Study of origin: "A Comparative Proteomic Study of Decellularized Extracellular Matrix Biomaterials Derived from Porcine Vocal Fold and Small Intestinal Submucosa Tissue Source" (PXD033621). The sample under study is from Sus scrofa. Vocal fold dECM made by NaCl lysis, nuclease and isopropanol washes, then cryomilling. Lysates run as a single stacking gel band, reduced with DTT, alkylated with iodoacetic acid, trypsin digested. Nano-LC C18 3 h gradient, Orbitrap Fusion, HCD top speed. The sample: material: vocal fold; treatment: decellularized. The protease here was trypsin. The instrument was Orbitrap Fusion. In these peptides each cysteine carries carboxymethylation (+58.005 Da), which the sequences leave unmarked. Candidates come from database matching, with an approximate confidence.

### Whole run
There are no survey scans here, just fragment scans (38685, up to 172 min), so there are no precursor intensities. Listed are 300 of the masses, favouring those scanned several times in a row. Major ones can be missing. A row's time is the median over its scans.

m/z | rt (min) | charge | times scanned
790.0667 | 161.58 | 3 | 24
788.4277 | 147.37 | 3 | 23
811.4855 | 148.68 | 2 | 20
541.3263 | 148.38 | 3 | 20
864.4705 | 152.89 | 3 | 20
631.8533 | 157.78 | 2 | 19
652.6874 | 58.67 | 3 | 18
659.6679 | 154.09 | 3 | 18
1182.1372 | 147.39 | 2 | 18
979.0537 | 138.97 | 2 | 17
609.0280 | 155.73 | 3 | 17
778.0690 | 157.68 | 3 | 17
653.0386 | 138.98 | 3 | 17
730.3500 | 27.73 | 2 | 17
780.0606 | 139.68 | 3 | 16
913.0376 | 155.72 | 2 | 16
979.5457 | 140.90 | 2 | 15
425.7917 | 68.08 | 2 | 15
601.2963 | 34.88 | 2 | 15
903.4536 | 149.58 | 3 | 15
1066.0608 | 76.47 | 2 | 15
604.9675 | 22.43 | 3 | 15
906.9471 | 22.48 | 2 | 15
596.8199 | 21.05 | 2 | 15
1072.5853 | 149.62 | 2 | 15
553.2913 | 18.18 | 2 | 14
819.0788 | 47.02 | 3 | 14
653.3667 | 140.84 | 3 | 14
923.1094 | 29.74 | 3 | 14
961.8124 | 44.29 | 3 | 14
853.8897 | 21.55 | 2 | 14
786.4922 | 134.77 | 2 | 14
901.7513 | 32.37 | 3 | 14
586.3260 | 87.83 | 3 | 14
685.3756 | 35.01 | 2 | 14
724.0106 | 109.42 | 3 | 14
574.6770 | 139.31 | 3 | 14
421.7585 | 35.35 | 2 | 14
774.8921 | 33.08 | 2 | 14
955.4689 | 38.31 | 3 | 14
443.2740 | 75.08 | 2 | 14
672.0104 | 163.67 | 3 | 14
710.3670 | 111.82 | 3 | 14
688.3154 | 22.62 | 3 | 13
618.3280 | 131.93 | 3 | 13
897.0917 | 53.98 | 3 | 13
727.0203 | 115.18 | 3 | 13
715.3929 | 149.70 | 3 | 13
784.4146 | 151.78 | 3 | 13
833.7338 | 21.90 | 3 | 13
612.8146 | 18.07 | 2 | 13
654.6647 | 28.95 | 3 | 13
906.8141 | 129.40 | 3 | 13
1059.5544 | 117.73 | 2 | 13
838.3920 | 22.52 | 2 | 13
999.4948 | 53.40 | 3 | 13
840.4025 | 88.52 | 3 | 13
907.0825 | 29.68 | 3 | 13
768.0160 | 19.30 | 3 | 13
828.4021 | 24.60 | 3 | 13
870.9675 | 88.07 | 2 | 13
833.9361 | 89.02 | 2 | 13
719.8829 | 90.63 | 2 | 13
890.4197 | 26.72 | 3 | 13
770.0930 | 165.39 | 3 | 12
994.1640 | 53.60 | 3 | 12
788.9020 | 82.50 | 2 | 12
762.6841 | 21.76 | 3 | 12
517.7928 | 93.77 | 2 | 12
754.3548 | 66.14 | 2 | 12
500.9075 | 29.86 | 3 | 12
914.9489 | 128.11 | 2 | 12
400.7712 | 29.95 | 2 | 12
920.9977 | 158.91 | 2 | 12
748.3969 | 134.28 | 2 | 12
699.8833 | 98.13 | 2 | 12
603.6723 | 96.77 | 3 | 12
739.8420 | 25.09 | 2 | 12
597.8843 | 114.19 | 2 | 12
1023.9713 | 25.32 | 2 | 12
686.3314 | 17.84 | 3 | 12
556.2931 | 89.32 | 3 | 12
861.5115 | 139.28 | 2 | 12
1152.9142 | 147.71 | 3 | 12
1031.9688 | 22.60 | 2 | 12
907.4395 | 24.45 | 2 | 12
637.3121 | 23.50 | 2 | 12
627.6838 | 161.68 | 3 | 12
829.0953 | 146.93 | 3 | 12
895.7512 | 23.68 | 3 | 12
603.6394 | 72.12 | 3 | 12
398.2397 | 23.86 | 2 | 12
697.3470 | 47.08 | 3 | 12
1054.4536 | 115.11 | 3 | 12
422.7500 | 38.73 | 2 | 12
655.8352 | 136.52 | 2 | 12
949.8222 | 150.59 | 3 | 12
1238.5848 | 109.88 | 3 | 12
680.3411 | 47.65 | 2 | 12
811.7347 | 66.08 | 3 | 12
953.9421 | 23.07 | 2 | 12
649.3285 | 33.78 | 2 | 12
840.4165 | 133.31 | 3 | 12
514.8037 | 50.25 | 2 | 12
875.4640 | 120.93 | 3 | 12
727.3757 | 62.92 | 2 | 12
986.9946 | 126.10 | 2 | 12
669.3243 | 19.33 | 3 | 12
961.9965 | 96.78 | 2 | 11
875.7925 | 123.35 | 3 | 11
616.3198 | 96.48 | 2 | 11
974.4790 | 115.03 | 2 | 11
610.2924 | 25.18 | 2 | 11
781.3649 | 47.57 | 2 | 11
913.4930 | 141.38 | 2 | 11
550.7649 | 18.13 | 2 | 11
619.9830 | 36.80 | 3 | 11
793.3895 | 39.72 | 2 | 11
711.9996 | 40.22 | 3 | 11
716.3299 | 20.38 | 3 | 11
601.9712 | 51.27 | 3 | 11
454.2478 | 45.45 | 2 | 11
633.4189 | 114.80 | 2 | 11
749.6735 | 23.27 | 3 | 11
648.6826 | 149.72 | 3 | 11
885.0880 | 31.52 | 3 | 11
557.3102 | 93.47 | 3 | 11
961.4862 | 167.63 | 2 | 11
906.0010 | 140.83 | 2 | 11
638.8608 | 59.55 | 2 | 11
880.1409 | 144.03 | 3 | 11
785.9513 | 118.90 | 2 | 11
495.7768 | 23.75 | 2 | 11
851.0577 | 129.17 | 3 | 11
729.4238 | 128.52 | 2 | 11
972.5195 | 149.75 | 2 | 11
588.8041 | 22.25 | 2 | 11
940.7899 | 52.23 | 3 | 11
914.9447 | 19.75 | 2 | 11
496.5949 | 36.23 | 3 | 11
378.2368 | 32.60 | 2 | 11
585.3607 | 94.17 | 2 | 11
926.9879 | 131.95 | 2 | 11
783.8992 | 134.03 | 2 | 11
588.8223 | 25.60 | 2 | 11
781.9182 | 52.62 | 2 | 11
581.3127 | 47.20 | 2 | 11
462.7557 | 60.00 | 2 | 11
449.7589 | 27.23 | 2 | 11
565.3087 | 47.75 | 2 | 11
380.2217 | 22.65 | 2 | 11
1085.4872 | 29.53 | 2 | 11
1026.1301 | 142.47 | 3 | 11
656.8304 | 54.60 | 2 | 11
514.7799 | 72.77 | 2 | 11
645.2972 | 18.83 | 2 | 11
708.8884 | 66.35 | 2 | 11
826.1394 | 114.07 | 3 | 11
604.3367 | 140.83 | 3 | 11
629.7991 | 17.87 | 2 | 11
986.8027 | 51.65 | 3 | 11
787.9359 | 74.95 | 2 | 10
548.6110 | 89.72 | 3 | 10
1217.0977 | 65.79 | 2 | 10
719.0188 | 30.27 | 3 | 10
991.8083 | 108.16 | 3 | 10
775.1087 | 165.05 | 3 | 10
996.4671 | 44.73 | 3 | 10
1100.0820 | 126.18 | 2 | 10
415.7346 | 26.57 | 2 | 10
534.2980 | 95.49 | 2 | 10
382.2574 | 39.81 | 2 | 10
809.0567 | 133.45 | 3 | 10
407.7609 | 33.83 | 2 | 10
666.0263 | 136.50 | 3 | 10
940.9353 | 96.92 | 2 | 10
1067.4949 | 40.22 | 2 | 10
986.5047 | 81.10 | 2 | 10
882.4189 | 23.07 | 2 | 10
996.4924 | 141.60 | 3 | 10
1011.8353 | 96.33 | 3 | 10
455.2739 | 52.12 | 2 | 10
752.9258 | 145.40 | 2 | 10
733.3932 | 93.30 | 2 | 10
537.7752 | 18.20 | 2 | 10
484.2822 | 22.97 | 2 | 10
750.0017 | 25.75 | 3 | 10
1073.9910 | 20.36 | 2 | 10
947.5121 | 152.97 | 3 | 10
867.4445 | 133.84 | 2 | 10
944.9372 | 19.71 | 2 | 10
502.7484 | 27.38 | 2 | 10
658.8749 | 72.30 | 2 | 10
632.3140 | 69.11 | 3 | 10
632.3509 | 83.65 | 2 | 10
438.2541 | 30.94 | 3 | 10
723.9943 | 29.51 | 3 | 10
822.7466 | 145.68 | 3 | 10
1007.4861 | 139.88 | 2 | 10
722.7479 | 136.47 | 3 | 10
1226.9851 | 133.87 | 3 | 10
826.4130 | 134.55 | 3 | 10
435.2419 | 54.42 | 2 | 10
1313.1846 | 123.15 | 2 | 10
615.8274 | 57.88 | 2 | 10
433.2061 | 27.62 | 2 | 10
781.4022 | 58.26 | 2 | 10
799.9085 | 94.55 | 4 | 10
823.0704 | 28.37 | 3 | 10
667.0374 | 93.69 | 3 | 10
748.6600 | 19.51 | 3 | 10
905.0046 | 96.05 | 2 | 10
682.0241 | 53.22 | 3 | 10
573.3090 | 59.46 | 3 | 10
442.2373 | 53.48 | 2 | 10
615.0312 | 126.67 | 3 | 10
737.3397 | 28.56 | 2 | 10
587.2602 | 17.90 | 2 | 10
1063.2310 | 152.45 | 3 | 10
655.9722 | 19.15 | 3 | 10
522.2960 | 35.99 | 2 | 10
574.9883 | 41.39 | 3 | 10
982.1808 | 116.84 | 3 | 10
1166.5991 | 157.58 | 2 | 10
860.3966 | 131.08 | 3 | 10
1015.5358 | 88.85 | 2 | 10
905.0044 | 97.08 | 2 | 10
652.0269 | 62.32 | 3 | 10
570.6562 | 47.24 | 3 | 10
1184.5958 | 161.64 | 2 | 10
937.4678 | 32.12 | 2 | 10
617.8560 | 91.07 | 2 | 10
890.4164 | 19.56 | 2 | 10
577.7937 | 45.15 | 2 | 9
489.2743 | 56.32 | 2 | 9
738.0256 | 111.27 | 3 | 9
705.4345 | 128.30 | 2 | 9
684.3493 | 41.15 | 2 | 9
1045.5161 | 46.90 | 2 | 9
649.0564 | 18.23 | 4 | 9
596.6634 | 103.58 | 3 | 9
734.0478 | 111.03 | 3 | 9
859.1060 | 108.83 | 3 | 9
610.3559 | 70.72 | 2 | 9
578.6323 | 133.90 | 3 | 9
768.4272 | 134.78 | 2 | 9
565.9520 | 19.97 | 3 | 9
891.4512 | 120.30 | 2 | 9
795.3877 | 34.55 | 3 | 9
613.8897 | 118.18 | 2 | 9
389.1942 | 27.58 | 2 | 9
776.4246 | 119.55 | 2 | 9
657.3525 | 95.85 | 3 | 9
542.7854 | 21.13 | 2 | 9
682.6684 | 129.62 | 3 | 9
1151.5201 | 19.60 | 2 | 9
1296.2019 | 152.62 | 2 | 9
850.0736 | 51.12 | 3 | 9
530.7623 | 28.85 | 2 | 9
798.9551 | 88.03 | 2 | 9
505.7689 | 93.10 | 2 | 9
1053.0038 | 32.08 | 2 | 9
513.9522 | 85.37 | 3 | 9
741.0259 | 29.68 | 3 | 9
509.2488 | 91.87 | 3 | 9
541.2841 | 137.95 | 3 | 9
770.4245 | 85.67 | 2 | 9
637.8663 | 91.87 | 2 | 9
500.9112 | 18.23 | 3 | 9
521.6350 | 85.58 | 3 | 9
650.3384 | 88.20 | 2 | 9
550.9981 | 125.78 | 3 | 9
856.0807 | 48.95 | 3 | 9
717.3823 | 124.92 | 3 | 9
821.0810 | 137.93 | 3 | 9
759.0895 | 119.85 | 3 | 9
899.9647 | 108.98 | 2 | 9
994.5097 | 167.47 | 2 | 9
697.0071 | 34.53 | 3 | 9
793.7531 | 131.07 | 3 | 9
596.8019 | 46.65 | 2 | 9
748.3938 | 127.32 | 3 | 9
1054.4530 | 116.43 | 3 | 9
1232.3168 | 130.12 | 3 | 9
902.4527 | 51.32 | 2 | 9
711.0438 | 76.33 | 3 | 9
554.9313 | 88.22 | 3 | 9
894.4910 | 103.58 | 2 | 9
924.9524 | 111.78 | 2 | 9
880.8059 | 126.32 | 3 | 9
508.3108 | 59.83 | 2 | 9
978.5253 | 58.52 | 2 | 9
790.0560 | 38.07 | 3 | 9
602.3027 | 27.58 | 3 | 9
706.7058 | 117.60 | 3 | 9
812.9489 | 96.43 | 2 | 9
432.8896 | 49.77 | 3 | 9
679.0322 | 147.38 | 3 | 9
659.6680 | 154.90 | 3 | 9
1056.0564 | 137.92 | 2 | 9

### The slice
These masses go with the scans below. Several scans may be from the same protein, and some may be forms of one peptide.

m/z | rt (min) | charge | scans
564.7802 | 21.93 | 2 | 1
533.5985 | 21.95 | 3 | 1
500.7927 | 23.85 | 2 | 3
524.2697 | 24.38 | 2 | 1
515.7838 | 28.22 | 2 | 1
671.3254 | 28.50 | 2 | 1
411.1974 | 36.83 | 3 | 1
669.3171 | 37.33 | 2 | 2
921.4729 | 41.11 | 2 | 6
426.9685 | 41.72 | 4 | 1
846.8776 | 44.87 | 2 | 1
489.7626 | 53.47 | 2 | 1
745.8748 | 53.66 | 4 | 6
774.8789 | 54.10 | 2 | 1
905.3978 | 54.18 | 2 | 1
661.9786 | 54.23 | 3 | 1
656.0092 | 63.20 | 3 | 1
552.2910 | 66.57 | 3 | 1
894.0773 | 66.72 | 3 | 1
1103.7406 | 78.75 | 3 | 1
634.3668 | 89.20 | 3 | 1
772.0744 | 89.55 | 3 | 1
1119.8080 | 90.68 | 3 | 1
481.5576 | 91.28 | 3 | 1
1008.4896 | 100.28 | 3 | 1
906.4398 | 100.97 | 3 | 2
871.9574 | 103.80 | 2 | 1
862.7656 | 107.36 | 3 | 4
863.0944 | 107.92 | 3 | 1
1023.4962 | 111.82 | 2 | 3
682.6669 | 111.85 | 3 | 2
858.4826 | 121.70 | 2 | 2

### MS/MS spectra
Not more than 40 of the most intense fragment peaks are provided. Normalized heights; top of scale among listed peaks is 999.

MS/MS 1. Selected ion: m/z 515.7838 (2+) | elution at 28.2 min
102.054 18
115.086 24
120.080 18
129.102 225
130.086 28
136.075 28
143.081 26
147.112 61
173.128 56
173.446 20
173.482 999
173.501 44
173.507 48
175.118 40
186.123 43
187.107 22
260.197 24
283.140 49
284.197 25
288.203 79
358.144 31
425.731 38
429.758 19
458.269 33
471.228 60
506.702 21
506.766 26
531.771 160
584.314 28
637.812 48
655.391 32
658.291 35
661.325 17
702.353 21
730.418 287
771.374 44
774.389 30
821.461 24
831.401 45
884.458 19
Best candidate: DGKPCVIIK (99%)
Source protein: Sodium/potassium-transporting ATPase subunit beta-1 (ATP1B1, P05027)
Fragment annotation: 730.42: y6 | 129.10: y1-18 | 147.11: y1 | 471.23: internal PCVI | 283.14: b3-18 | 771.37: b7 | 658.29: b6 | 458.27: y8^2 | 358.14: internal PCV | 584.31: internal PCVII | 130.09: y1-17 | 260.20: y2 | 429.76: y7^2 | 884.46: b8

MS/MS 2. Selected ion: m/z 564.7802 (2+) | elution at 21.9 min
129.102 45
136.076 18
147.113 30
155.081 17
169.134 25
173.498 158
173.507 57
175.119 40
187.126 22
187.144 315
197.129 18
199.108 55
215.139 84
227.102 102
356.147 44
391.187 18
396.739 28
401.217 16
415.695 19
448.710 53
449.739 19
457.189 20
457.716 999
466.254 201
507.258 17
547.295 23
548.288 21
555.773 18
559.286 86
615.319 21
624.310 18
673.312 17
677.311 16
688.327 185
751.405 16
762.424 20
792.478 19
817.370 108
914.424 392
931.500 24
Best candidate: TLPEETGPER (99%)
Source protein: von Willebrand factor A domain-containing protein 1 (A0A8D1SI14)
Fragment annotation: 457.72: y8^2 | 914.42: y8 | 187.14: a2 | 688.33: y6 | 817.37: y7 | 227.10: internal PE | 559.29: y5 | 215.14: b2 | 199.11: internal PE-28 | 448.71: y8-18^2 | 356.15: internal PEE | 175.12: y1 | 197.13: b2-18 | 555.77: p-18^2 | 155.08: internal GP | 401.22: y3

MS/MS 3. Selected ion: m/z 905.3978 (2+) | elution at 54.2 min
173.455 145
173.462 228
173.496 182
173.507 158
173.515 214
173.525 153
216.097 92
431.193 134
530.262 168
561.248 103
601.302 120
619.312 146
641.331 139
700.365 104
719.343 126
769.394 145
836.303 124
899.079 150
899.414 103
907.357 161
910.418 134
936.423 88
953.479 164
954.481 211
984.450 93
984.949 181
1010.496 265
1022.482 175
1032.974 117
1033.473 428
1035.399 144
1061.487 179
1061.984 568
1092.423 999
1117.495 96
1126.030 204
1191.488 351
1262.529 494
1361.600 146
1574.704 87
Best candidate: SPYTVAVGQACNPGACR (99%)
Source protein: Filamin-A isoform 2 (A0A286ZNR2)
Fragment annotation: 1092.42: y10 | 1262.53: y12 | 1191.49: y11 | 530.26: b5-18 | 1361.60: y13 | 619.31: b6 | 1035.40: y9 | 431.19: b4-18 | 836.30: y7 | 601.30: b6-18 | 700.37: b7-18 | 561.25: y5 | 1117.50: b11-18

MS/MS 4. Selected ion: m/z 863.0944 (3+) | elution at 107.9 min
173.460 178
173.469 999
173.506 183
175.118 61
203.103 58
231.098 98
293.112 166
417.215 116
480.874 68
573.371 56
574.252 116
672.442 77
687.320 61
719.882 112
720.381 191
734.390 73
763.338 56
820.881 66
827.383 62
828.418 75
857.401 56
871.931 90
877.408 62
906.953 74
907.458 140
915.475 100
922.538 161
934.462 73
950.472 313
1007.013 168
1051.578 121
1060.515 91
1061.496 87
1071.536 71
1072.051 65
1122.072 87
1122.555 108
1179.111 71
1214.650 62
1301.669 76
Best candidate: TEISFRPN[Deamidated]DPQSYESYVVSIVR (90%); else TEISFRPNDPQ[Deamidated]SYESYVVSIVR (5%)
The fragments leave the site open.
Source protein: Sodium/potassium-transporting ATPase subunit beta-1 (ATP1B1, P05027)
Fragment annotation under the best match: 922.54: y8 | 1051.58: y9 | 1122.56: y19^2 | 231.10: b2 | 1061.50: b9 | 672.44: y6 | 1301.67: y11 | 734.39: b6 | 1179.11: y20^2 | 1214.65: y10 | 175.12: y1 | 687.32: b12^2 | 203.10: a2 | 573.37: y5

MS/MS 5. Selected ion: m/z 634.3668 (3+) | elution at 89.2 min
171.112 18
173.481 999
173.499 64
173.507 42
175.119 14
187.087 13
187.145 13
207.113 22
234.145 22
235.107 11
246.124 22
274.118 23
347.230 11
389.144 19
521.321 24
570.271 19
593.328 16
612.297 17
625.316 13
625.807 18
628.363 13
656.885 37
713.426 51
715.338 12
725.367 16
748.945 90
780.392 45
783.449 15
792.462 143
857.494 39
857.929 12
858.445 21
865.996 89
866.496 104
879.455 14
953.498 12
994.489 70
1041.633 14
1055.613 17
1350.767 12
Best candidate: GLFSAITRPTPVNSLISK (99%)
Source protein: E3 UFM1-protein ligase 1 (UFL1, A0A4X1VI90)
Fragment annotation: 792.46: y15^2 | 866.50: y16^2 isotope | 748.95: y14^2 | 866.00: y16^2 | 713.43: y13^2 | 656.89: y12^2 | 234.15: y2 | 171.11: b2 | 1055.61: y10 | 783.45: y15-18^2 | 628.36: p-18^3 | 347.23: y3

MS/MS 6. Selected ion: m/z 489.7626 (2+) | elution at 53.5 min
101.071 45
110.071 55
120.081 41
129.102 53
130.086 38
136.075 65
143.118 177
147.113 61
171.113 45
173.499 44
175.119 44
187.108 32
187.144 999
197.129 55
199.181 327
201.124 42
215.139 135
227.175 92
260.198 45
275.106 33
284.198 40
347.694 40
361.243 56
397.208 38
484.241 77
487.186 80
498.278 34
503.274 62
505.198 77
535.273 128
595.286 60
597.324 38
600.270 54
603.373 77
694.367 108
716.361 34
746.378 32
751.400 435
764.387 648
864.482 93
Best candidate: TICIETIK (99%)
Source protein: Fibrillin-1 (FBN1, Q9TV36)
Fragment annotation: 187.14: a2 | 764.39: y6 | 215.14: b2 | 603.37: y5 | 505.20: internal CIET | 147.11: y1 | 361.24: y3 | 197.13: b2-18 | 600.27: b5-18 | 129.10: y1-18 | 260.20: y2 | 130.09: y1-17 | 275.11: internal IC | 746.38: y6-18
Apparently also in the isolation window: ILGPLSYSK [z=2] - 227.18: b2 | 284.20: b3 | 397.21: y3 | 484.24: y4 | 597.32: y5 | 751.40: y7 | 864.48: y8

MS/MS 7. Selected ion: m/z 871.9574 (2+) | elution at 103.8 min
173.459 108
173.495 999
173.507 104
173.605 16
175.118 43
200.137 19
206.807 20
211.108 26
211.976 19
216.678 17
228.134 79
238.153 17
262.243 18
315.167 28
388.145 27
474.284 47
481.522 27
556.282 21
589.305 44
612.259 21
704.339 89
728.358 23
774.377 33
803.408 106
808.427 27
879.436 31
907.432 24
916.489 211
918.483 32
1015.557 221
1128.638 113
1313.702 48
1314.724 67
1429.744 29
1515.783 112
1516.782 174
Best candidate: VQSDGQIVLVDDWIR (99%)
Source protein: ATP-dependent RNA helicase A (DHX9, A0A8D1SV51)
Fragment annotation: 1015.56: y8 | 916.49: y7 | 1516.78: y13 isotope | 1128.64: y9 | 1515.78: y13 | 803.41: y6 | 704.34: y5 | 228.13: b2 | 1313.70: y11 | 474.28: y3 | 589.31: y4 | 175.12: y1 | 315.17: b3 | 388.15: internal QSDG | 211.11: b2-17 | 728.36: b7 | 200.14: a2

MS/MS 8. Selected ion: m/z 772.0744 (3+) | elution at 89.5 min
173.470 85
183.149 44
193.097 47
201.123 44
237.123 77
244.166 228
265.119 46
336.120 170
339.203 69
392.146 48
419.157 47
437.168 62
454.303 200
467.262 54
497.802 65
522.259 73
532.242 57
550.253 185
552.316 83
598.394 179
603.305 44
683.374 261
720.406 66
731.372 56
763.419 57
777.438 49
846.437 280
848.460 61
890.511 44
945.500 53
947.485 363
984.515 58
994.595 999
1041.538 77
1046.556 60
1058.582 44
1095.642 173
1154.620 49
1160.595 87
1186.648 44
Best candidate: YTPLQQGPVGINVTYGGDPIPK (99%)
Source protein: Filamin-A isoform 2 (A0A286ZNR2)
Fragment annotation: 947.49: y9 | 846.44: y8 | 683.37: y7 | 244.17: y2 | 454.30: y4 | 1160.60: y11 | 237.12: a2 | 1041.54: b10 | 339.20: internal PLQ | 1046.56: y10 | 984.52: b9 | 731.37: b6 | 467.26: internal PLQQ | 1154.62: b11 | 265.12: b2

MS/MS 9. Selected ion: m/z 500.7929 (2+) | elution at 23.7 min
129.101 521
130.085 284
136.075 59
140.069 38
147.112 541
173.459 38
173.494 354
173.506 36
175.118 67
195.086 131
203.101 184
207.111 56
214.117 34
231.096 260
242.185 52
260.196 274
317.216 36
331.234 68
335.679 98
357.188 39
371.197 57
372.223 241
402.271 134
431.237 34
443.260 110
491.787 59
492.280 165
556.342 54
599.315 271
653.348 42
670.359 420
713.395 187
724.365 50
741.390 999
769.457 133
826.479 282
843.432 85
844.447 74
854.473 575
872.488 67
Best candidate: RAELEAALK (99%)
Source protein: Keratin 8 (KRT4, A0A8D1ZQ85) (or a close relative)
Fragment annotation: 741.39: b7 | 854.47: b8 | 147.11: y1 | 129.10: y1-18 | 130.09: y1-17 | 826.48: a8 | 260.20: y2 | 599.32: b5 | 713.40: a7 | 492.28: p-17^2 | 402.27: y4 | 335.68: b6^2 | 331.23: y3 | 491.79: p-18^2 | 371.20: b7^2 | 242.19: y2-18 | 724.37: b7-17 | 357.19: b3

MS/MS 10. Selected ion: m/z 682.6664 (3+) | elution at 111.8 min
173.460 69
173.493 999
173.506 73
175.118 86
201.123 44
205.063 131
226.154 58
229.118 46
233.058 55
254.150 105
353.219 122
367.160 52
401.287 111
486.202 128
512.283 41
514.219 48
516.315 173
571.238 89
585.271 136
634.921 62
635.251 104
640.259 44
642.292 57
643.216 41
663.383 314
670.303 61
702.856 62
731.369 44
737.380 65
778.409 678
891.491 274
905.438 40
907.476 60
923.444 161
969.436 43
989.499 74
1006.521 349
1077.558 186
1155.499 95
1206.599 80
Best candidate: CAPGVVGPTEADIDFDIIR (99%)
Source protein: Filamin-A isoform 2 (A0A286ZNR2)
Fragment annotation: 778.41: y6 | 1006.52: y8 | 663.38: y5 | 891.49: y7 | 1077.56: y9 | 516.32: y4 | 585.27: b6 | 205.06: a2 | 486.20: b5 | 353.22: internal PGVV | 401.29: y3 | 254.15: internal PGV | 1155.50: b12 | 175.12: y1 | 1206.60: y10 | 989.50: y8-17 | 702.86: y12^2 | 907.48: y17^2 | 642.29: b7 | 233.06: b2 | 229.12: internal DI | 201.12: internal DI-28 | 731.37: y13^2 | 969.44: b10

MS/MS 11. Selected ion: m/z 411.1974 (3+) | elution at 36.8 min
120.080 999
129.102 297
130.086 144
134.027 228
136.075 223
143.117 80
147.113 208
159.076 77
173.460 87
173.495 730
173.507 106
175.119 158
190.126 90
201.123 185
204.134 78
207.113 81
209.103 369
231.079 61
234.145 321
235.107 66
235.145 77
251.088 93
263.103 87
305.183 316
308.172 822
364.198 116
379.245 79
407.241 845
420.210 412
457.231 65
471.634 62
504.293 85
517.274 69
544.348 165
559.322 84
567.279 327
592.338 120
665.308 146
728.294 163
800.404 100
Best candidate: AHVVPCFDASK (99%)
Source protein: Filamin-A isoform 2 (A0A286ZNR2)
Fragment annotation: 120.08: immonium F | 407.24: b4 | 308.17: b3 | 420.21: y4 | 209.10: b2 | 567.28: y5 | 234.15: y2 | 305.18: y3 | 129.10: y1-18 | 147.11: y1 | 728.29: y6 | 665.31: b6 | 130.09: y1-17 | 263.10: internal FD | 504.29: b5 | 379.25: a4 | 159.08: internal AS | 235.11: internal FD-28

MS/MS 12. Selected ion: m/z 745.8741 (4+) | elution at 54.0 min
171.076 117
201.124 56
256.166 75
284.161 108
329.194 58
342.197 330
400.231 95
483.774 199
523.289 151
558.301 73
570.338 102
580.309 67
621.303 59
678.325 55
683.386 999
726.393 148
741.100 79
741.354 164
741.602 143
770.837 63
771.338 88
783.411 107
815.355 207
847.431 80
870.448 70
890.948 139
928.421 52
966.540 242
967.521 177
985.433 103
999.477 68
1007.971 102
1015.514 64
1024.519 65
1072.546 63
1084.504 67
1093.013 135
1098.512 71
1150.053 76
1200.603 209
Best candidate: no reliable match

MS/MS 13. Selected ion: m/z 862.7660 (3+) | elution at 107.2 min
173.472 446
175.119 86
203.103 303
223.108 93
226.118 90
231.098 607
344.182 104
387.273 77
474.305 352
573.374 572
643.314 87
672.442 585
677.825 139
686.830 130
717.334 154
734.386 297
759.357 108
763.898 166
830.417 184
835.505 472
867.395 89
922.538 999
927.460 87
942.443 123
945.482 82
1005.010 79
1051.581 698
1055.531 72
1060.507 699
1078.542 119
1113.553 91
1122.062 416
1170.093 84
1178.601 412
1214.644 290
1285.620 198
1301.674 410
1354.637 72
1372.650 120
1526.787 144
Compared with scan 4, this peptide measures about 0.99 Da lighter. Shared peaks include scan 4's b6, y1, y5, y6, y8, y9, y10 and y11. Shifted by that mass, divided by the ion's charge: that scan's b9 to 1060.51, b12^2 to 686.83, y19^2 to 1122.06, y20^2 to 1178.60.
Best candidate: TEISFRPNDPQSYESYVVSIVR (99%)
Source protein: Sodium/potassium-transporting ATPase subunit beta-1 (ATP1B1, P05027)
Fragment annotation: 922.54: y8 | 1060.51: b9 | 1051.58: y9 | 231.10: b2 | 672.44: y6 | 573.37: y5 | 835.51: y7 | 1122.06: y19^2 | 1178.60: y20^2 | 1301.67: y11 | 474.31: y4 | 203.10: a2 | 734.39: b6 | 1214.64: y10 | 1285.62: b11 | 763.90: y13^2 | 1526.79: y13 | 677.83: b12-18^2 | 686.83: b12^2 | 1372.65: b12 | 1078.54: y18^2 | 759.36: b13-18^2 | 344.18: b3 | 1113.55: y19-17^2 | 226.12: internal PQ | 867.40: b15-18^2 | 643.31: b11^2 | 175.12: y1 | 1170.09: y20-17^2 | 945.48: b8 | 1005.01: y17^2 | 387.27: y3 | 1354.64: b12-18

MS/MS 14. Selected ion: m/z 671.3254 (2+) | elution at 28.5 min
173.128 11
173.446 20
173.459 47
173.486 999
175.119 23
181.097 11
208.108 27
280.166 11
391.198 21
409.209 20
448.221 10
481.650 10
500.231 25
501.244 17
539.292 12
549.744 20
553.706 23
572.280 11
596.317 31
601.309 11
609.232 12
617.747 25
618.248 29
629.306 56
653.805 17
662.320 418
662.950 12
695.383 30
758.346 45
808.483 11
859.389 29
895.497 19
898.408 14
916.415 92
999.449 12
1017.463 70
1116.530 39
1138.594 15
Best candidate: QPVTGTEGAYYR (99%)
Source protein: LIM and cysteine-rich domains protein 1 (LMCD1, Q5PXT2)
Fragment annotation: 662.32: p-18^2 | 916.42: y8 | 1017.46: y9 | 629.31: y5 | 758.35: y6 | 1116.53: y10 | 859.39: y7 | 208.11: b2-18 | 500.23: y9-18^2 | 175.12: y1 | 409.21: b4-17 | 501.24: y3 | 898.41: y8-18 | 999.45: y9-18 | 572.28: y4

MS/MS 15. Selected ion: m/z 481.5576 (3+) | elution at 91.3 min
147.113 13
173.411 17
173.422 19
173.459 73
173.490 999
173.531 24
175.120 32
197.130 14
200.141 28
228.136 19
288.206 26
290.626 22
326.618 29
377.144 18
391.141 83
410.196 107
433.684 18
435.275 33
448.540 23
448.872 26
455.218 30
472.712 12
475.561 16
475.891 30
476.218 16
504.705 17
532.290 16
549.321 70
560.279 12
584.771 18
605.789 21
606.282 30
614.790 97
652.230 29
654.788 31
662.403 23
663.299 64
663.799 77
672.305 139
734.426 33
Best candidate: VDGLNDEINFLR plus a calcium ion in place of two protons (+37.947 Da), site not determined (90%)
Source protein: Keratin 8 (KRT4, A0A8D1ZQ85) (or a close relative)
Fragment annotation: 672.31: y11^2 | 410.20: y10^3 | 614.79: y10^2 | 663.80: y11-18^2 isotope | 549.32: y4 | 663.30: y11-18^2 | 435.28: y3 | 175.12: y1 | 606.28: y10-17^2 | 475.89: p-17^3 | 652.23: b6 | 288.21: y2 | 448.87: y11^3 isotope | 662.40: y5 | 448.54: y11^3 | 605.79: y10-18^2 | 475.56: p-18^3 | 532.29: y4-17 | 472.71: y7^2

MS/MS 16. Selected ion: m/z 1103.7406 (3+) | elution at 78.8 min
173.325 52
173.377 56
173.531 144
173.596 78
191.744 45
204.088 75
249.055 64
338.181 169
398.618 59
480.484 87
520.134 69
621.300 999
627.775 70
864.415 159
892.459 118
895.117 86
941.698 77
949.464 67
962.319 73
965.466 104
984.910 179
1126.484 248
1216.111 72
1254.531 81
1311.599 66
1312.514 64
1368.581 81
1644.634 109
Best candidate: none found

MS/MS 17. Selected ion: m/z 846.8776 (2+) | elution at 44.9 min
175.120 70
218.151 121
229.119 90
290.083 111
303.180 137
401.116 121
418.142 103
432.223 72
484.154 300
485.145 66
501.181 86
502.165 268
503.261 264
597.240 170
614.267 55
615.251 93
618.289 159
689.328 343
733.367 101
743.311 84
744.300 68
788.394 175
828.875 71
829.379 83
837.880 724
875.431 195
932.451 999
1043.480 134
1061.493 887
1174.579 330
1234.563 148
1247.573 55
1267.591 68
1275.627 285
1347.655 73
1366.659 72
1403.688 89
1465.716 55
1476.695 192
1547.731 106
Best candidate: QCQTLEGSVADAEQR (99%)
Source protein: Keratin 8 (KRT4, A0A8D1ZQ85) (or a close relative)
Fragment annotation: 932.45: y9 | 1061.49: y10 | 837.88: p-18^2 | 689.33: y6 | 1174.58: y11 | 1275.63: y12 | 502.17: b4-17 | 503.26: y4 | 875.43: y8 | 788.39: y7 | 618.29: y5 | 303.18: y2 | 1043.48: y10-18 | 401.12: b3-17 | 290.08: b2 | 418.14: b3 | 615.25: b5-17 | 1403.69: y13 | 501.18: b4-18 | 743.31: b6-18 | 432.22: y3 | 175.12: y1 | 744.30: b6-17 | 614.27: b5-18

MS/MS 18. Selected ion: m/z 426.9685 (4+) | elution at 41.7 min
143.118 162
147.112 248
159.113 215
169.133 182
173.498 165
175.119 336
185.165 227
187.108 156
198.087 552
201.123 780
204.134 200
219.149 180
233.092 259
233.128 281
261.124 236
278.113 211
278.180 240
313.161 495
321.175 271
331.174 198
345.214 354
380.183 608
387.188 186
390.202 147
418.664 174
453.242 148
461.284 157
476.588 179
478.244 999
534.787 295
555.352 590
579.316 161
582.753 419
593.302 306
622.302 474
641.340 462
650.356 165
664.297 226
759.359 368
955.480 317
Best candidate: YNPYVLPVHCTGKR (99%)
Source protein: Sodium/potassium-transporting ATPase subunit beta-1 (ATP1B1, P05027)
Fragment annotation: 478.24: y8^2 | 380.18: y6^2 | 622.30: y5 | 759.36: y6 | 175.12: y1 | 955.48: y8 | 534.79: y9^2 | 278.11: b2 | 476.59: y12^3 | 461.28: y4

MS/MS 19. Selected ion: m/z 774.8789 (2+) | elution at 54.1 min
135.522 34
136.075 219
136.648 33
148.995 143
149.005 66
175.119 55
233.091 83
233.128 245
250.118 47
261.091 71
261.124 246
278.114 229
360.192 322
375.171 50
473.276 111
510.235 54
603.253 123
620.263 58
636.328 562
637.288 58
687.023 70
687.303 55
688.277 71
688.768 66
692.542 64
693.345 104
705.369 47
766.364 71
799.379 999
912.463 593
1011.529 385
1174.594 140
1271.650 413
Relative to scan 18, the neutral mass is about 156.10 Da lighter. Recurring here: scan 18's b2. Moved by the same mass: scan 18's y6 to 603.25 (y5 here), y8 to 799.38 (y7 here).
Best candidate: YNPYVLPVHCTGK (99%)
Source protein: Sodium/potassium-transporting ATPase subunit beta-1 (ATP1B1, P05027)
Fragment annotation: 799.38: y7 | 912.46: y8 | 636.33: y11^2 | 1271.65: y11 | 1011.53: y9 | 360.19: internal PYV | 261.12: internal PY | 233.13: internal PY-28 | 278.11: b2 | 136.08: immonium Y | 1174.59: y10 | 603.25: y5 | 473.28: internal PYVL | 693.35: y12^2 | 261.09: b2-17 | 766.36: p-17^2 | 620.26: b5-17 | 375.17: b3 | 250.12: a2

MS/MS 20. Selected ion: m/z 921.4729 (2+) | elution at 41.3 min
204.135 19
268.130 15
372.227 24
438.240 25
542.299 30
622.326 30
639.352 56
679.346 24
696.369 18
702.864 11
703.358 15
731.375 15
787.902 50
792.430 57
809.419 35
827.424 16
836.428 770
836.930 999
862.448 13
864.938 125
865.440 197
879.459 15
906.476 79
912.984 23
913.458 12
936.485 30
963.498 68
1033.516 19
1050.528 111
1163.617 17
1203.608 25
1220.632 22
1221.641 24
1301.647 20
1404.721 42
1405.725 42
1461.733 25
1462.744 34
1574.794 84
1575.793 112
Best candidate: VFIDGFSITENTQKSR (45%); else VFIDGFISTENTQKSR (5%); else VFIDFGSITENTQKSR (5%); else other (45%)
These differ by one swap of neighbours.
Source protein: ABC transporter domain-containing protein (A0A8D1WX97), if the peptide is right
Fragment annotation under the best match: 963.50: y8 | 1163.62: y10 | 862.45: y7

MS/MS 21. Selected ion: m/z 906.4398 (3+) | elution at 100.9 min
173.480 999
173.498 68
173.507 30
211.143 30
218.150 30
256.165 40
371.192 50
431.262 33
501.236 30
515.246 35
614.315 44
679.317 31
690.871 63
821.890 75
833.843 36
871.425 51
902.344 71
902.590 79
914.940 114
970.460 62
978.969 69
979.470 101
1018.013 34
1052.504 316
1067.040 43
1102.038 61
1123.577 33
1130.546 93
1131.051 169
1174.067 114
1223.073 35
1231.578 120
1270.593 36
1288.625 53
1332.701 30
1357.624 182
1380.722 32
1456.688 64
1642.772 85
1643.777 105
Best candidate: AALDSGVFQSVWVSTDHDEIENVAK (99%)
Source protein: N-acylneuraminate cytidylyltransferase (CMAS, A0A4X1VF31)
Fragment annotation: 1052.50: y18^2 | 1357.62: y12 | 1131.05: y20^2 isotope | 1231.58: y22^2 | 1174.07: y21^2 | 914.94: y16^2 | 1643.78: y14 isotope | 979.47: y17^2 isotope | 1130.55: y20^2 | 1642.77: y14 | 821.89: y14^2 | 978.97: y17^2 | 1456.69: y13 | 970.46: y17-17^2 | 1102.04: y19^2 | 871.43: y15^2 | 371.19: b4 | 614.32: b7 | 256.17: b3 | 1270.59: y11 | 1223.07: y22-17^2 | 515.25: b6 | 431.26: y4 | 679.32: y12^2 | 218.15: y2

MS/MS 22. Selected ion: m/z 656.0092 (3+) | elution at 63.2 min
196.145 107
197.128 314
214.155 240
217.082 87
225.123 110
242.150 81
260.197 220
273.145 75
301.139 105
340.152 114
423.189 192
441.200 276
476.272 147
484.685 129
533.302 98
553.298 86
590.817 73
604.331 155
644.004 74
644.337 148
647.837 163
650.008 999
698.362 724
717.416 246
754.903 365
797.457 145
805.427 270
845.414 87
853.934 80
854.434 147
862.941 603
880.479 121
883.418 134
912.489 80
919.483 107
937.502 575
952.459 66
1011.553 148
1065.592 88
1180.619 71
Best candidate: QLDTLTNDKGYLQSELK (99%)
Source protein: Keratin 8 (KRT4, A0A8D1ZQ85) (or a close relative)
Fragment annotation: 650.01: p-18^3 | 698.36: y12^2 | 862.94: y15^2 | 937.50: y8 | 754.90: y13^2 | 441.20: b4-17 | 805.43: y14^2 | 717.42: y6 | 214.16: a2 | 260.20: y2 | 647.84: y11^2 | 604.33: y5 | 854.43: y15-17^2 | 476.27: y4 | 883.42: b8-18 | 880.48: y7 | 340.15: b3-17 | 225.12: b2-17 | 919.48: y16^2 | 533.30: y9^2 | 1065.59: y9 | 217.08: internal DT | 553.30: b5-18 | 242.15: b2 | 853.93: y15-18^2 | 590.82: y10^2 | 1180.62: y10

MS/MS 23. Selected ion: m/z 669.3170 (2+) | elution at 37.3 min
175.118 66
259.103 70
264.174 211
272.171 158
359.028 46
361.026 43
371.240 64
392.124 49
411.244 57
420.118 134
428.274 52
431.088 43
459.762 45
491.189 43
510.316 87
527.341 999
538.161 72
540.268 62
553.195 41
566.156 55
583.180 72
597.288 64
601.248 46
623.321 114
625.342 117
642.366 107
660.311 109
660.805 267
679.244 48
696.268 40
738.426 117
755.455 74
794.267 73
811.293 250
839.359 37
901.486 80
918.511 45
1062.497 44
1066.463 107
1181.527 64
Best candidate: SGNCYLDVRPR (99%)
Source protein: Fibrillin-1 (FBN1, Q9TV36)
Fragment annotation: 527.34: y4 | 660.81: p-17^2 | 811.29: b7 | 272.17: y2 | 420.12: b4 | 625.34: y5-17 | 738.43: y6-17 | 660.31: p-18^2 | 642.37: y5 | 1066.46: b9 | 510.32: y4-17 | 901.49: y7-17 | 755.46: y6 | 794.27: b7-17 | 583.18: b5 | 259.10: b3 | 175.12: y1 | 597.29: y9^2 | 540.27: y8^2 | 411.24: y3-17 | 566.16: b5-17 | 428.27: y3 | 392.12: a4 | 679.24: b6-17 | 918.51: y7 | 459.76: y7^2 | 1062.50: y8-17 | 553.20: internal CYLD | 696.27: b6

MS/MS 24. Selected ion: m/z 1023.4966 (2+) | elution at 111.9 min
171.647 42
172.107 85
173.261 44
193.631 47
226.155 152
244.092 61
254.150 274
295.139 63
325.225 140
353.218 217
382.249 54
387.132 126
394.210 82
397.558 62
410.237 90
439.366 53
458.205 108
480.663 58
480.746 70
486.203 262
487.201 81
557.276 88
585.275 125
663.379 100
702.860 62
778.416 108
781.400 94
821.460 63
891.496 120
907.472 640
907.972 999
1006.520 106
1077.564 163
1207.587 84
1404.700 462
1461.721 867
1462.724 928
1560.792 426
The same neutral mass as scan 10, at another charge and at about the same time. The peaks in common include that scan's b6, y5, y6, y7, y8, y9, y12^2 and y17^2.
Best candidate: CAPGVVGPTEADIDFDIIR (99%)
Source protein: Filamin-A isoform 2 (A0A286ZNR2)
Fragment annotation: 907.97: y17^2 isotope | 1462.72: y13 isotope | 1461.72: y13 | 907.47: y17^2 | 1404.70: y12 | 1560.79: y14 | 254.15: internal PGV | 486.20: b5 | 353.22: internal PGVV | 1077.56: y9 | 387.13: b4 | 585.28: b6 | 891.50: y7 | 778.42: y6 | 458.21: a5 | 1006.52: y8 | 663.38: y5 | 410.24: internal PGVVG | 557.28: a6 | 702.86: y12^2

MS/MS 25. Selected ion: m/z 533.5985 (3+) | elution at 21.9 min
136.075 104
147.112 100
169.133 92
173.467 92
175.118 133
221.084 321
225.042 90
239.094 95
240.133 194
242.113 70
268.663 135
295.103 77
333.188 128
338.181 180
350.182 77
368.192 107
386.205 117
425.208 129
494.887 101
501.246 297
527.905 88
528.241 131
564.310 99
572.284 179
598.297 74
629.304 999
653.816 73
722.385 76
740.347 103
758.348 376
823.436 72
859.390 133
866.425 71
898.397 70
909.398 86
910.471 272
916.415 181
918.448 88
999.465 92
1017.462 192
Against scan 14, the neutral mass is about 257.14 Da heavier. Recurring here: scan 14's y1, y3, y4, y5, y6, y7, y8 and y9.
Best candidate: EKQPVTGTEGAYYR (99%)
Source protein: LIM and cysteine-rich domains protein 1 (LMCD1, Q5PXT2)
Fragment annotation: 629.30: y5 | 758.35: y6 | 501.25: y3 | 240.13: b2-18 | 1017.46: y9 | 916.42: y8 | 338.18: y2 | 572.28: y4 | 175.12: y1 | 859.39: y7 | 333.19: b6-18^2 | 386.21: b3 | 368.19: b3-18 | 136.08: immonium Y | 564.31: b5-18 | 999.47: y9-18 | 722.39: b7-18 | 598.30: y11-18^2 | 823.44: b8-18 | 898.40: y8-18

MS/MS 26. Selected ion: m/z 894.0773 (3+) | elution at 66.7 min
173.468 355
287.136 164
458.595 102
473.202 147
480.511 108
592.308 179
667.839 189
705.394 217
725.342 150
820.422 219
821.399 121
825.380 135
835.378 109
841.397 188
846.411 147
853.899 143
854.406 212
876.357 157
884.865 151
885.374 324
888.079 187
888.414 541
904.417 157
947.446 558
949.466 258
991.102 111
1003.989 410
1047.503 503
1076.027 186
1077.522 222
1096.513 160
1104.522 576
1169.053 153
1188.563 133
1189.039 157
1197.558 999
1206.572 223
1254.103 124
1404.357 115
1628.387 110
Best candidate: TGQGENSLSDELDKEQEDITNTTR (99%)
Source protein: E3 UFM1-protein ligase 1 (UFL1, A0A4X1VI90)
Fragment annotation: 1197.56: y21^2 | 1104.52: y19^2 | 947.45: y16^2 | 888.41: p-17^3 | 1047.50: y18^2 | 1003.99: y17^2 | 949.47: y8 | 1206.57: y10 | 1077.52: y9 | 820.42: y7 | 705.39: y6 | 667.84: y11^2 | 841.40: y22^3 | 888.08: p-18^3 | 592.31: y5 | 287.14: b3 | 1189.04: y21-17^2 | 1169.05: y20^2 | 725.34: y12^2 | 473.20: b5 | 846.41: y14^2 | 1188.56: y10-18

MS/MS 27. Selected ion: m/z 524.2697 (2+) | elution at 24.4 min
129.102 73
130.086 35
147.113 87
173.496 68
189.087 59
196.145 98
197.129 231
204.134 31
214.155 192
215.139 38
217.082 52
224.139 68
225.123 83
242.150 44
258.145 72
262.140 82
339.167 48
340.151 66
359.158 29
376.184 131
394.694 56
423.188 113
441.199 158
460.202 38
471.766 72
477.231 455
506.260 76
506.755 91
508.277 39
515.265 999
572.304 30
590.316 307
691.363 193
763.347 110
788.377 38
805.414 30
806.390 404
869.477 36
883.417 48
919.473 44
Against scan 22, the neutral mass is about 918.48 Da lighter. Recurring here: that scan's b2. Shifted by that mass: scan 22's y9 to 147.11 (y1 here), y10 to 262.14 (y2 here).
Best candidate: QLDTLTNDK (99%)
Source protein: Keratin 8 (KRT4, A0A8D1ZQ85) (or a close relative)
Fragment annotation: 515.27: p-18^2 | 477.23: y4 | 806.39: y7 | 590.32: y5 | 197.13: internal TL-18 | 691.36: y6 | 214.16: a2 | 441.20: b4-17 | 376.18: y3 | 147.11: y1 | 225.12: b2-17 | 262.14: y2 | 129.10: y1-18 | 224.14: b2-18 | 340.15: b3-17 | 189.09: internal DT-28 | 394.69: y7-18^2 | 217.08: internal DT | 883.42: b8-18 | 339.17: b3-18 | 242.15: b2 | 919.47: y8 | 460.20: y4-17 | 788.38: y7-18 | 215.14: internal TL | 130.09: y1-17 | 572.30: y5-18 | 359.16: y3-17

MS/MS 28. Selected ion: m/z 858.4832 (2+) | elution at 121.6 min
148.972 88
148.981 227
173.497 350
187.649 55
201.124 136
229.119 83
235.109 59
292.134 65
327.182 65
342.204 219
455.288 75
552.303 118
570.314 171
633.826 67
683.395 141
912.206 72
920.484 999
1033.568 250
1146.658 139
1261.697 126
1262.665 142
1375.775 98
Best candidate: EVILDLIPYEAVSVR (90%)
Source protein: Sulfhydryl oxidase (A0A8D0W3W3)
Fragment annotation: 920.48: y8 | 1033.57: y9 | 342.20: b3 | 570.31: b5 | 683.40: b6 | 1146.66: y10 | 201.12: a2 | 1261.70: y11 | 552.30: b5-18 | 229.12: b2 | 455.29: b4

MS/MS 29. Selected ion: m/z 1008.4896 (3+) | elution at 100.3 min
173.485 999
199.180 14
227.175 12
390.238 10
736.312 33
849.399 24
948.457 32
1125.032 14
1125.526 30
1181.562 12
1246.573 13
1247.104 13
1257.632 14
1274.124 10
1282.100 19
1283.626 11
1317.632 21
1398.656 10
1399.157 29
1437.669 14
Best candidate: ILYAAELSQMQTHVSDTSVVLSMDNNR picked at isotope +1 (30%); else ILYAAELSQMQ[Deamidated]THVSDTSVVLSMDNNR (25%); else ILYAAELSQ[Deamidated]MQTHVSDTSVVLSMDNNR (25%); else other (20%)
Source protein: Keratin 8 (KRT4, A0A8D1ZQ85) (or a close relative), if the peptide is right
Fragment annotation under the best match: 736.31: y6 | 948.46: y8 | 1125.53: y20^2 isotope | 1399.16: y25^2 isotope | 849.40: y7 | 199.18: a2 | 1125.03: y20^2 | 1437.67: y13 | 1181.56: y21^2 | 227.18: b2 | 390.24: b3 | 1398.66: y25^2

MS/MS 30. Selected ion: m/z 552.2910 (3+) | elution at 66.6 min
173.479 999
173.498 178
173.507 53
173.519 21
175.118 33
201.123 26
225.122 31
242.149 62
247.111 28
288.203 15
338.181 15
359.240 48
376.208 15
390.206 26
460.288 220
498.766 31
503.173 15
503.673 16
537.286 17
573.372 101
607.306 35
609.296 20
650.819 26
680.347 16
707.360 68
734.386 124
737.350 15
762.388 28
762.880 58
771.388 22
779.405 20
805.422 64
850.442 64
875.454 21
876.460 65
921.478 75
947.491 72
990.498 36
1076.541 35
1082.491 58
Best candidate: LQISHEAAACITALR (99%)
Source protein: ATP-dependent RNA helicase A (DHX9, A0A8D1SV51)
Fragment annotation: 460.29: y4 | 734.39: y6 | 573.37: y5 | 921.48: b9 | 947.49: y9 | 707.36: y13^2 | 876.46: y8 | 850.44: b8 | 805.42: y7 | 242.15: b2 | 1082.49: b10 | 762.88: y14-17^2 | 359.24: y3 | 1076.54: y10 | 607.31: y11^2 | 175.12: y1 | 225.12: b2-17 | 390.21: b7^2 | 650.82: y12^2 | 201.12: internal IS | 771.39: y14^2 | 779.41: b7 | 288.20: y2 | 338.18: internal ISH

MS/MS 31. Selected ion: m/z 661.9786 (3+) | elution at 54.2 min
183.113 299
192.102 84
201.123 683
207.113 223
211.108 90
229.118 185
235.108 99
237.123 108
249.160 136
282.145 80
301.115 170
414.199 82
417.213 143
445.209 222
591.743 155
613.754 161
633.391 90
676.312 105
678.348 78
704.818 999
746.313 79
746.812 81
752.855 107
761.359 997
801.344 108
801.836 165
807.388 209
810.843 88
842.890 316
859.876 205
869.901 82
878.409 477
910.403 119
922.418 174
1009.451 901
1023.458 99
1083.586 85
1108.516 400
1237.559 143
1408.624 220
Best candidate: EVAYLGNEVSDEECLKK (99%)
Source protein: N-acylneuraminate cytidylyltransferase (CMAS, A0A4X1VF31)
Fragment annotation: 704.82: y12^2 | 761.36: y13^2 | 1009.45: y8 | 201.12: a2 | 878.41: y15^2 | 1108.52: y9 | 842.89: y14^2 | 207.11: internal AY-28 | 445.21: b4-18 | 1408.62: y12 | 807.39: y6 | 229.12: b2 | 922.42: y7 | 301.12: internal GNE | 1237.56: y10 | 910.40: b16-18^2 | 676.31: y11^2 | 235.11: internal AY | 211.11: b2-18 | 414.20: internal LGNE | 869.90: y15-17^2 | 282.15: b3-18 | 678.35: y5

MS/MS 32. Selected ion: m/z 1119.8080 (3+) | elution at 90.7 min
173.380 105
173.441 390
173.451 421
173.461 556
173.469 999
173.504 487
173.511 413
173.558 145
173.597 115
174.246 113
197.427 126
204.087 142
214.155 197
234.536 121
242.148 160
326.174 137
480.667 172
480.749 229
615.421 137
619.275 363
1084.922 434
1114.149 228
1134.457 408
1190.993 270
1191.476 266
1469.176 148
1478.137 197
Best candidate: QICPYGSGIIVGPDDSAVDMDECKEPDVCK (60%); else other (40%)
Source protein: Fibrillin-1 (FBN1, Q9TV36), if the peptide is right
Fragment annotation: 1084.92: y19^2 | 1134.46: y20^2 | 619.28: y5 | 1190.99: y21^2 | 1114.15: p-17^3 | 1478.14: y27^2 | 214.16: a2 | 242.15: b2

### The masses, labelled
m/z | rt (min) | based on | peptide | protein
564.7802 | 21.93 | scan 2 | TLPEETGPER | von Willebrand factor A domain-containing protein 1 (A0A8D1SI14)
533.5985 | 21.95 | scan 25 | EKQPVTGTEGAYYR | LMCD1
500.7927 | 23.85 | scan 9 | RAELEAALK | KRT4 (or a close relative)
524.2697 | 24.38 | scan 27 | QLDTLTNDK | KRT4 (or a close relative)
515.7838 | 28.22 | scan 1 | DGKPCVIIK | ATP1B1
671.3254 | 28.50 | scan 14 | QPVTGTEGAYYR | LMCD1
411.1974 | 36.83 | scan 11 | AHVVPCFDASK | Filamin-A isoform 2 (A0A286ZNR2)
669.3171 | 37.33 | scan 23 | SGNCYLDVRPR | FBN1
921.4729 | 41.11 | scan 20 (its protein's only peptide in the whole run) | VFIDGFSITENTQKSR (only a guess) | ABC transporter domain-containing protein (A0A8D1WX97), if the peptide is right (rests on one peptide)
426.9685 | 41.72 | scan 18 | YNPYVLPVHCTGKR | ATP1B1
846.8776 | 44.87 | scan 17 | QCQTLEGSVADAEQR | KRT4 (or a close relative)
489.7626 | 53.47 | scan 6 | TICIETIK | FBN1
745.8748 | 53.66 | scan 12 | unlabelled | -
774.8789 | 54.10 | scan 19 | YNPYVLPVHCTGK | ATP1B1
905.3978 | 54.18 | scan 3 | SPYTVAVGQACNPGACR | Filamin-A isoform 2 (A0A286ZNR2)
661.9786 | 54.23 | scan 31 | EVAYLGNEVSDEECLKK | CMAS
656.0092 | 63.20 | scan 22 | QLDTLTNDKGYLQSELK | KRT4 (or a close relative)
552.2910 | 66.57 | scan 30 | LQISHEAAACITALR | DHX9
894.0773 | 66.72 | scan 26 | TGQGENSLSDELDKEQEDITNTTR | UFL1
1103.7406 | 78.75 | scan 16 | unlabelled | -
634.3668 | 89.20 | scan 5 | GLFSAITRPTPVNSLISK | UFL1
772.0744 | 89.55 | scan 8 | YTPLQQGPVGINVTYGGDPIPK | Filamin-A isoform 2 (A0A286ZNR2)
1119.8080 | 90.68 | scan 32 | QICPYGSGIIVGPDDSAVDMDECKEPDVCK (uncertain) | FBN1, if the peptide is right
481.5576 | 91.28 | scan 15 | VDGLNDEINFLR, carrying a calcium ion in place of two protons (+37.947 Da) at an undetermined site | KRT4 (or a close relative)
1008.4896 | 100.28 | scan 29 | ILYAAELSQMQTHVSDTSVVLSMDNNR picked at isotope +1 (only a guess) | KRT4 (or a close relative), if the peptide is right
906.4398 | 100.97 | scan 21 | AALDSGVFQSVWVSTDHDEIENVAK | CMAS
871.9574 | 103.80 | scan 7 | VQSDGQIVLVDDWIR | DHX9
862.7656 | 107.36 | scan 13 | TEISFRPNDPQSYESYVVSIVR | ATP1B1
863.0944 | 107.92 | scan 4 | TEISFRPN[Deamidated]DPQSYESYVVSIVR (site uncertain) | ATP1B1
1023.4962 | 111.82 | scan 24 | CAPGVVGPTEADIDFDIIR | Filamin-A isoform 2 (A0A286ZNR2)
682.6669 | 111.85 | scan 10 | CAPGVVGPTEADIDFDIIR | Filamin-A isoform 2 (A0A286ZNR2)
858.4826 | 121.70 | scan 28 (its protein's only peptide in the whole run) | EVILDLIPYEAVSVR | Sulfhydryl oxidase (A0A8D0W3W3) (rests on one peptide)

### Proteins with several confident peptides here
- Scans 1, 4, 13, 18 and 19: 4 peptides of Sodium/potassium-transporting ATPase subunit beta-1 (ATP1B1, P05027). These scans cover residues 86-107, 171-179 and 204-217 of its 303 residues.
- Scans 3, 8, 10, 11 and 24: 4 peptides of Filamin-A isoform 2 (A0A286ZNR2). These scans cover residues 468-484, 810-828, 937-958 and 1152-1162 of its 2647 residues.
- Scans 5 and 26: 2 peptides of E3 UFM1-protein ligase 1 (UFL1, A0A4X1VI90). These scans cover residues 192-209 and 744-767 of its 792 residues.
- Scans 6 and 23: 2 peptides of Fibrillin-1 (FBN1, Q9TV36). These scans cover residues 843-850 and 1531-1541 of its 2871 residues. Scan 32 may belong here too.
- Scans 7 and 30: 2 peptides of ATP-dependent RNA helicase A (DHX9, A0A8D1SV51). These scans cover residues 1071-1100 of its 1408 residues.
- Scans 9, 15, 17, 22 and 27: 5 peptides of Keratin 8 (KRT4, A0A8D1ZQ85). These scans cover residues 207-223, 271-282, 384-398 and 410-418 of its 535 residues. 1 of the peptides could also come from a close relative. Scan 29 may belong here too.
- Scans 14 and 25: 2 peptides of LIM and cysteine-rich domains protein 1 (LMCD1, Q5PXT2). These scans cover residues 140-153 of its 363 residues.
- Scans 21 and 31: 2 peptides of N-acylneuraminate cytidylyltransferase (CMAS, A0A4X1VF31). These scans cover residues 134-158 and 423-439 of its 542 residues.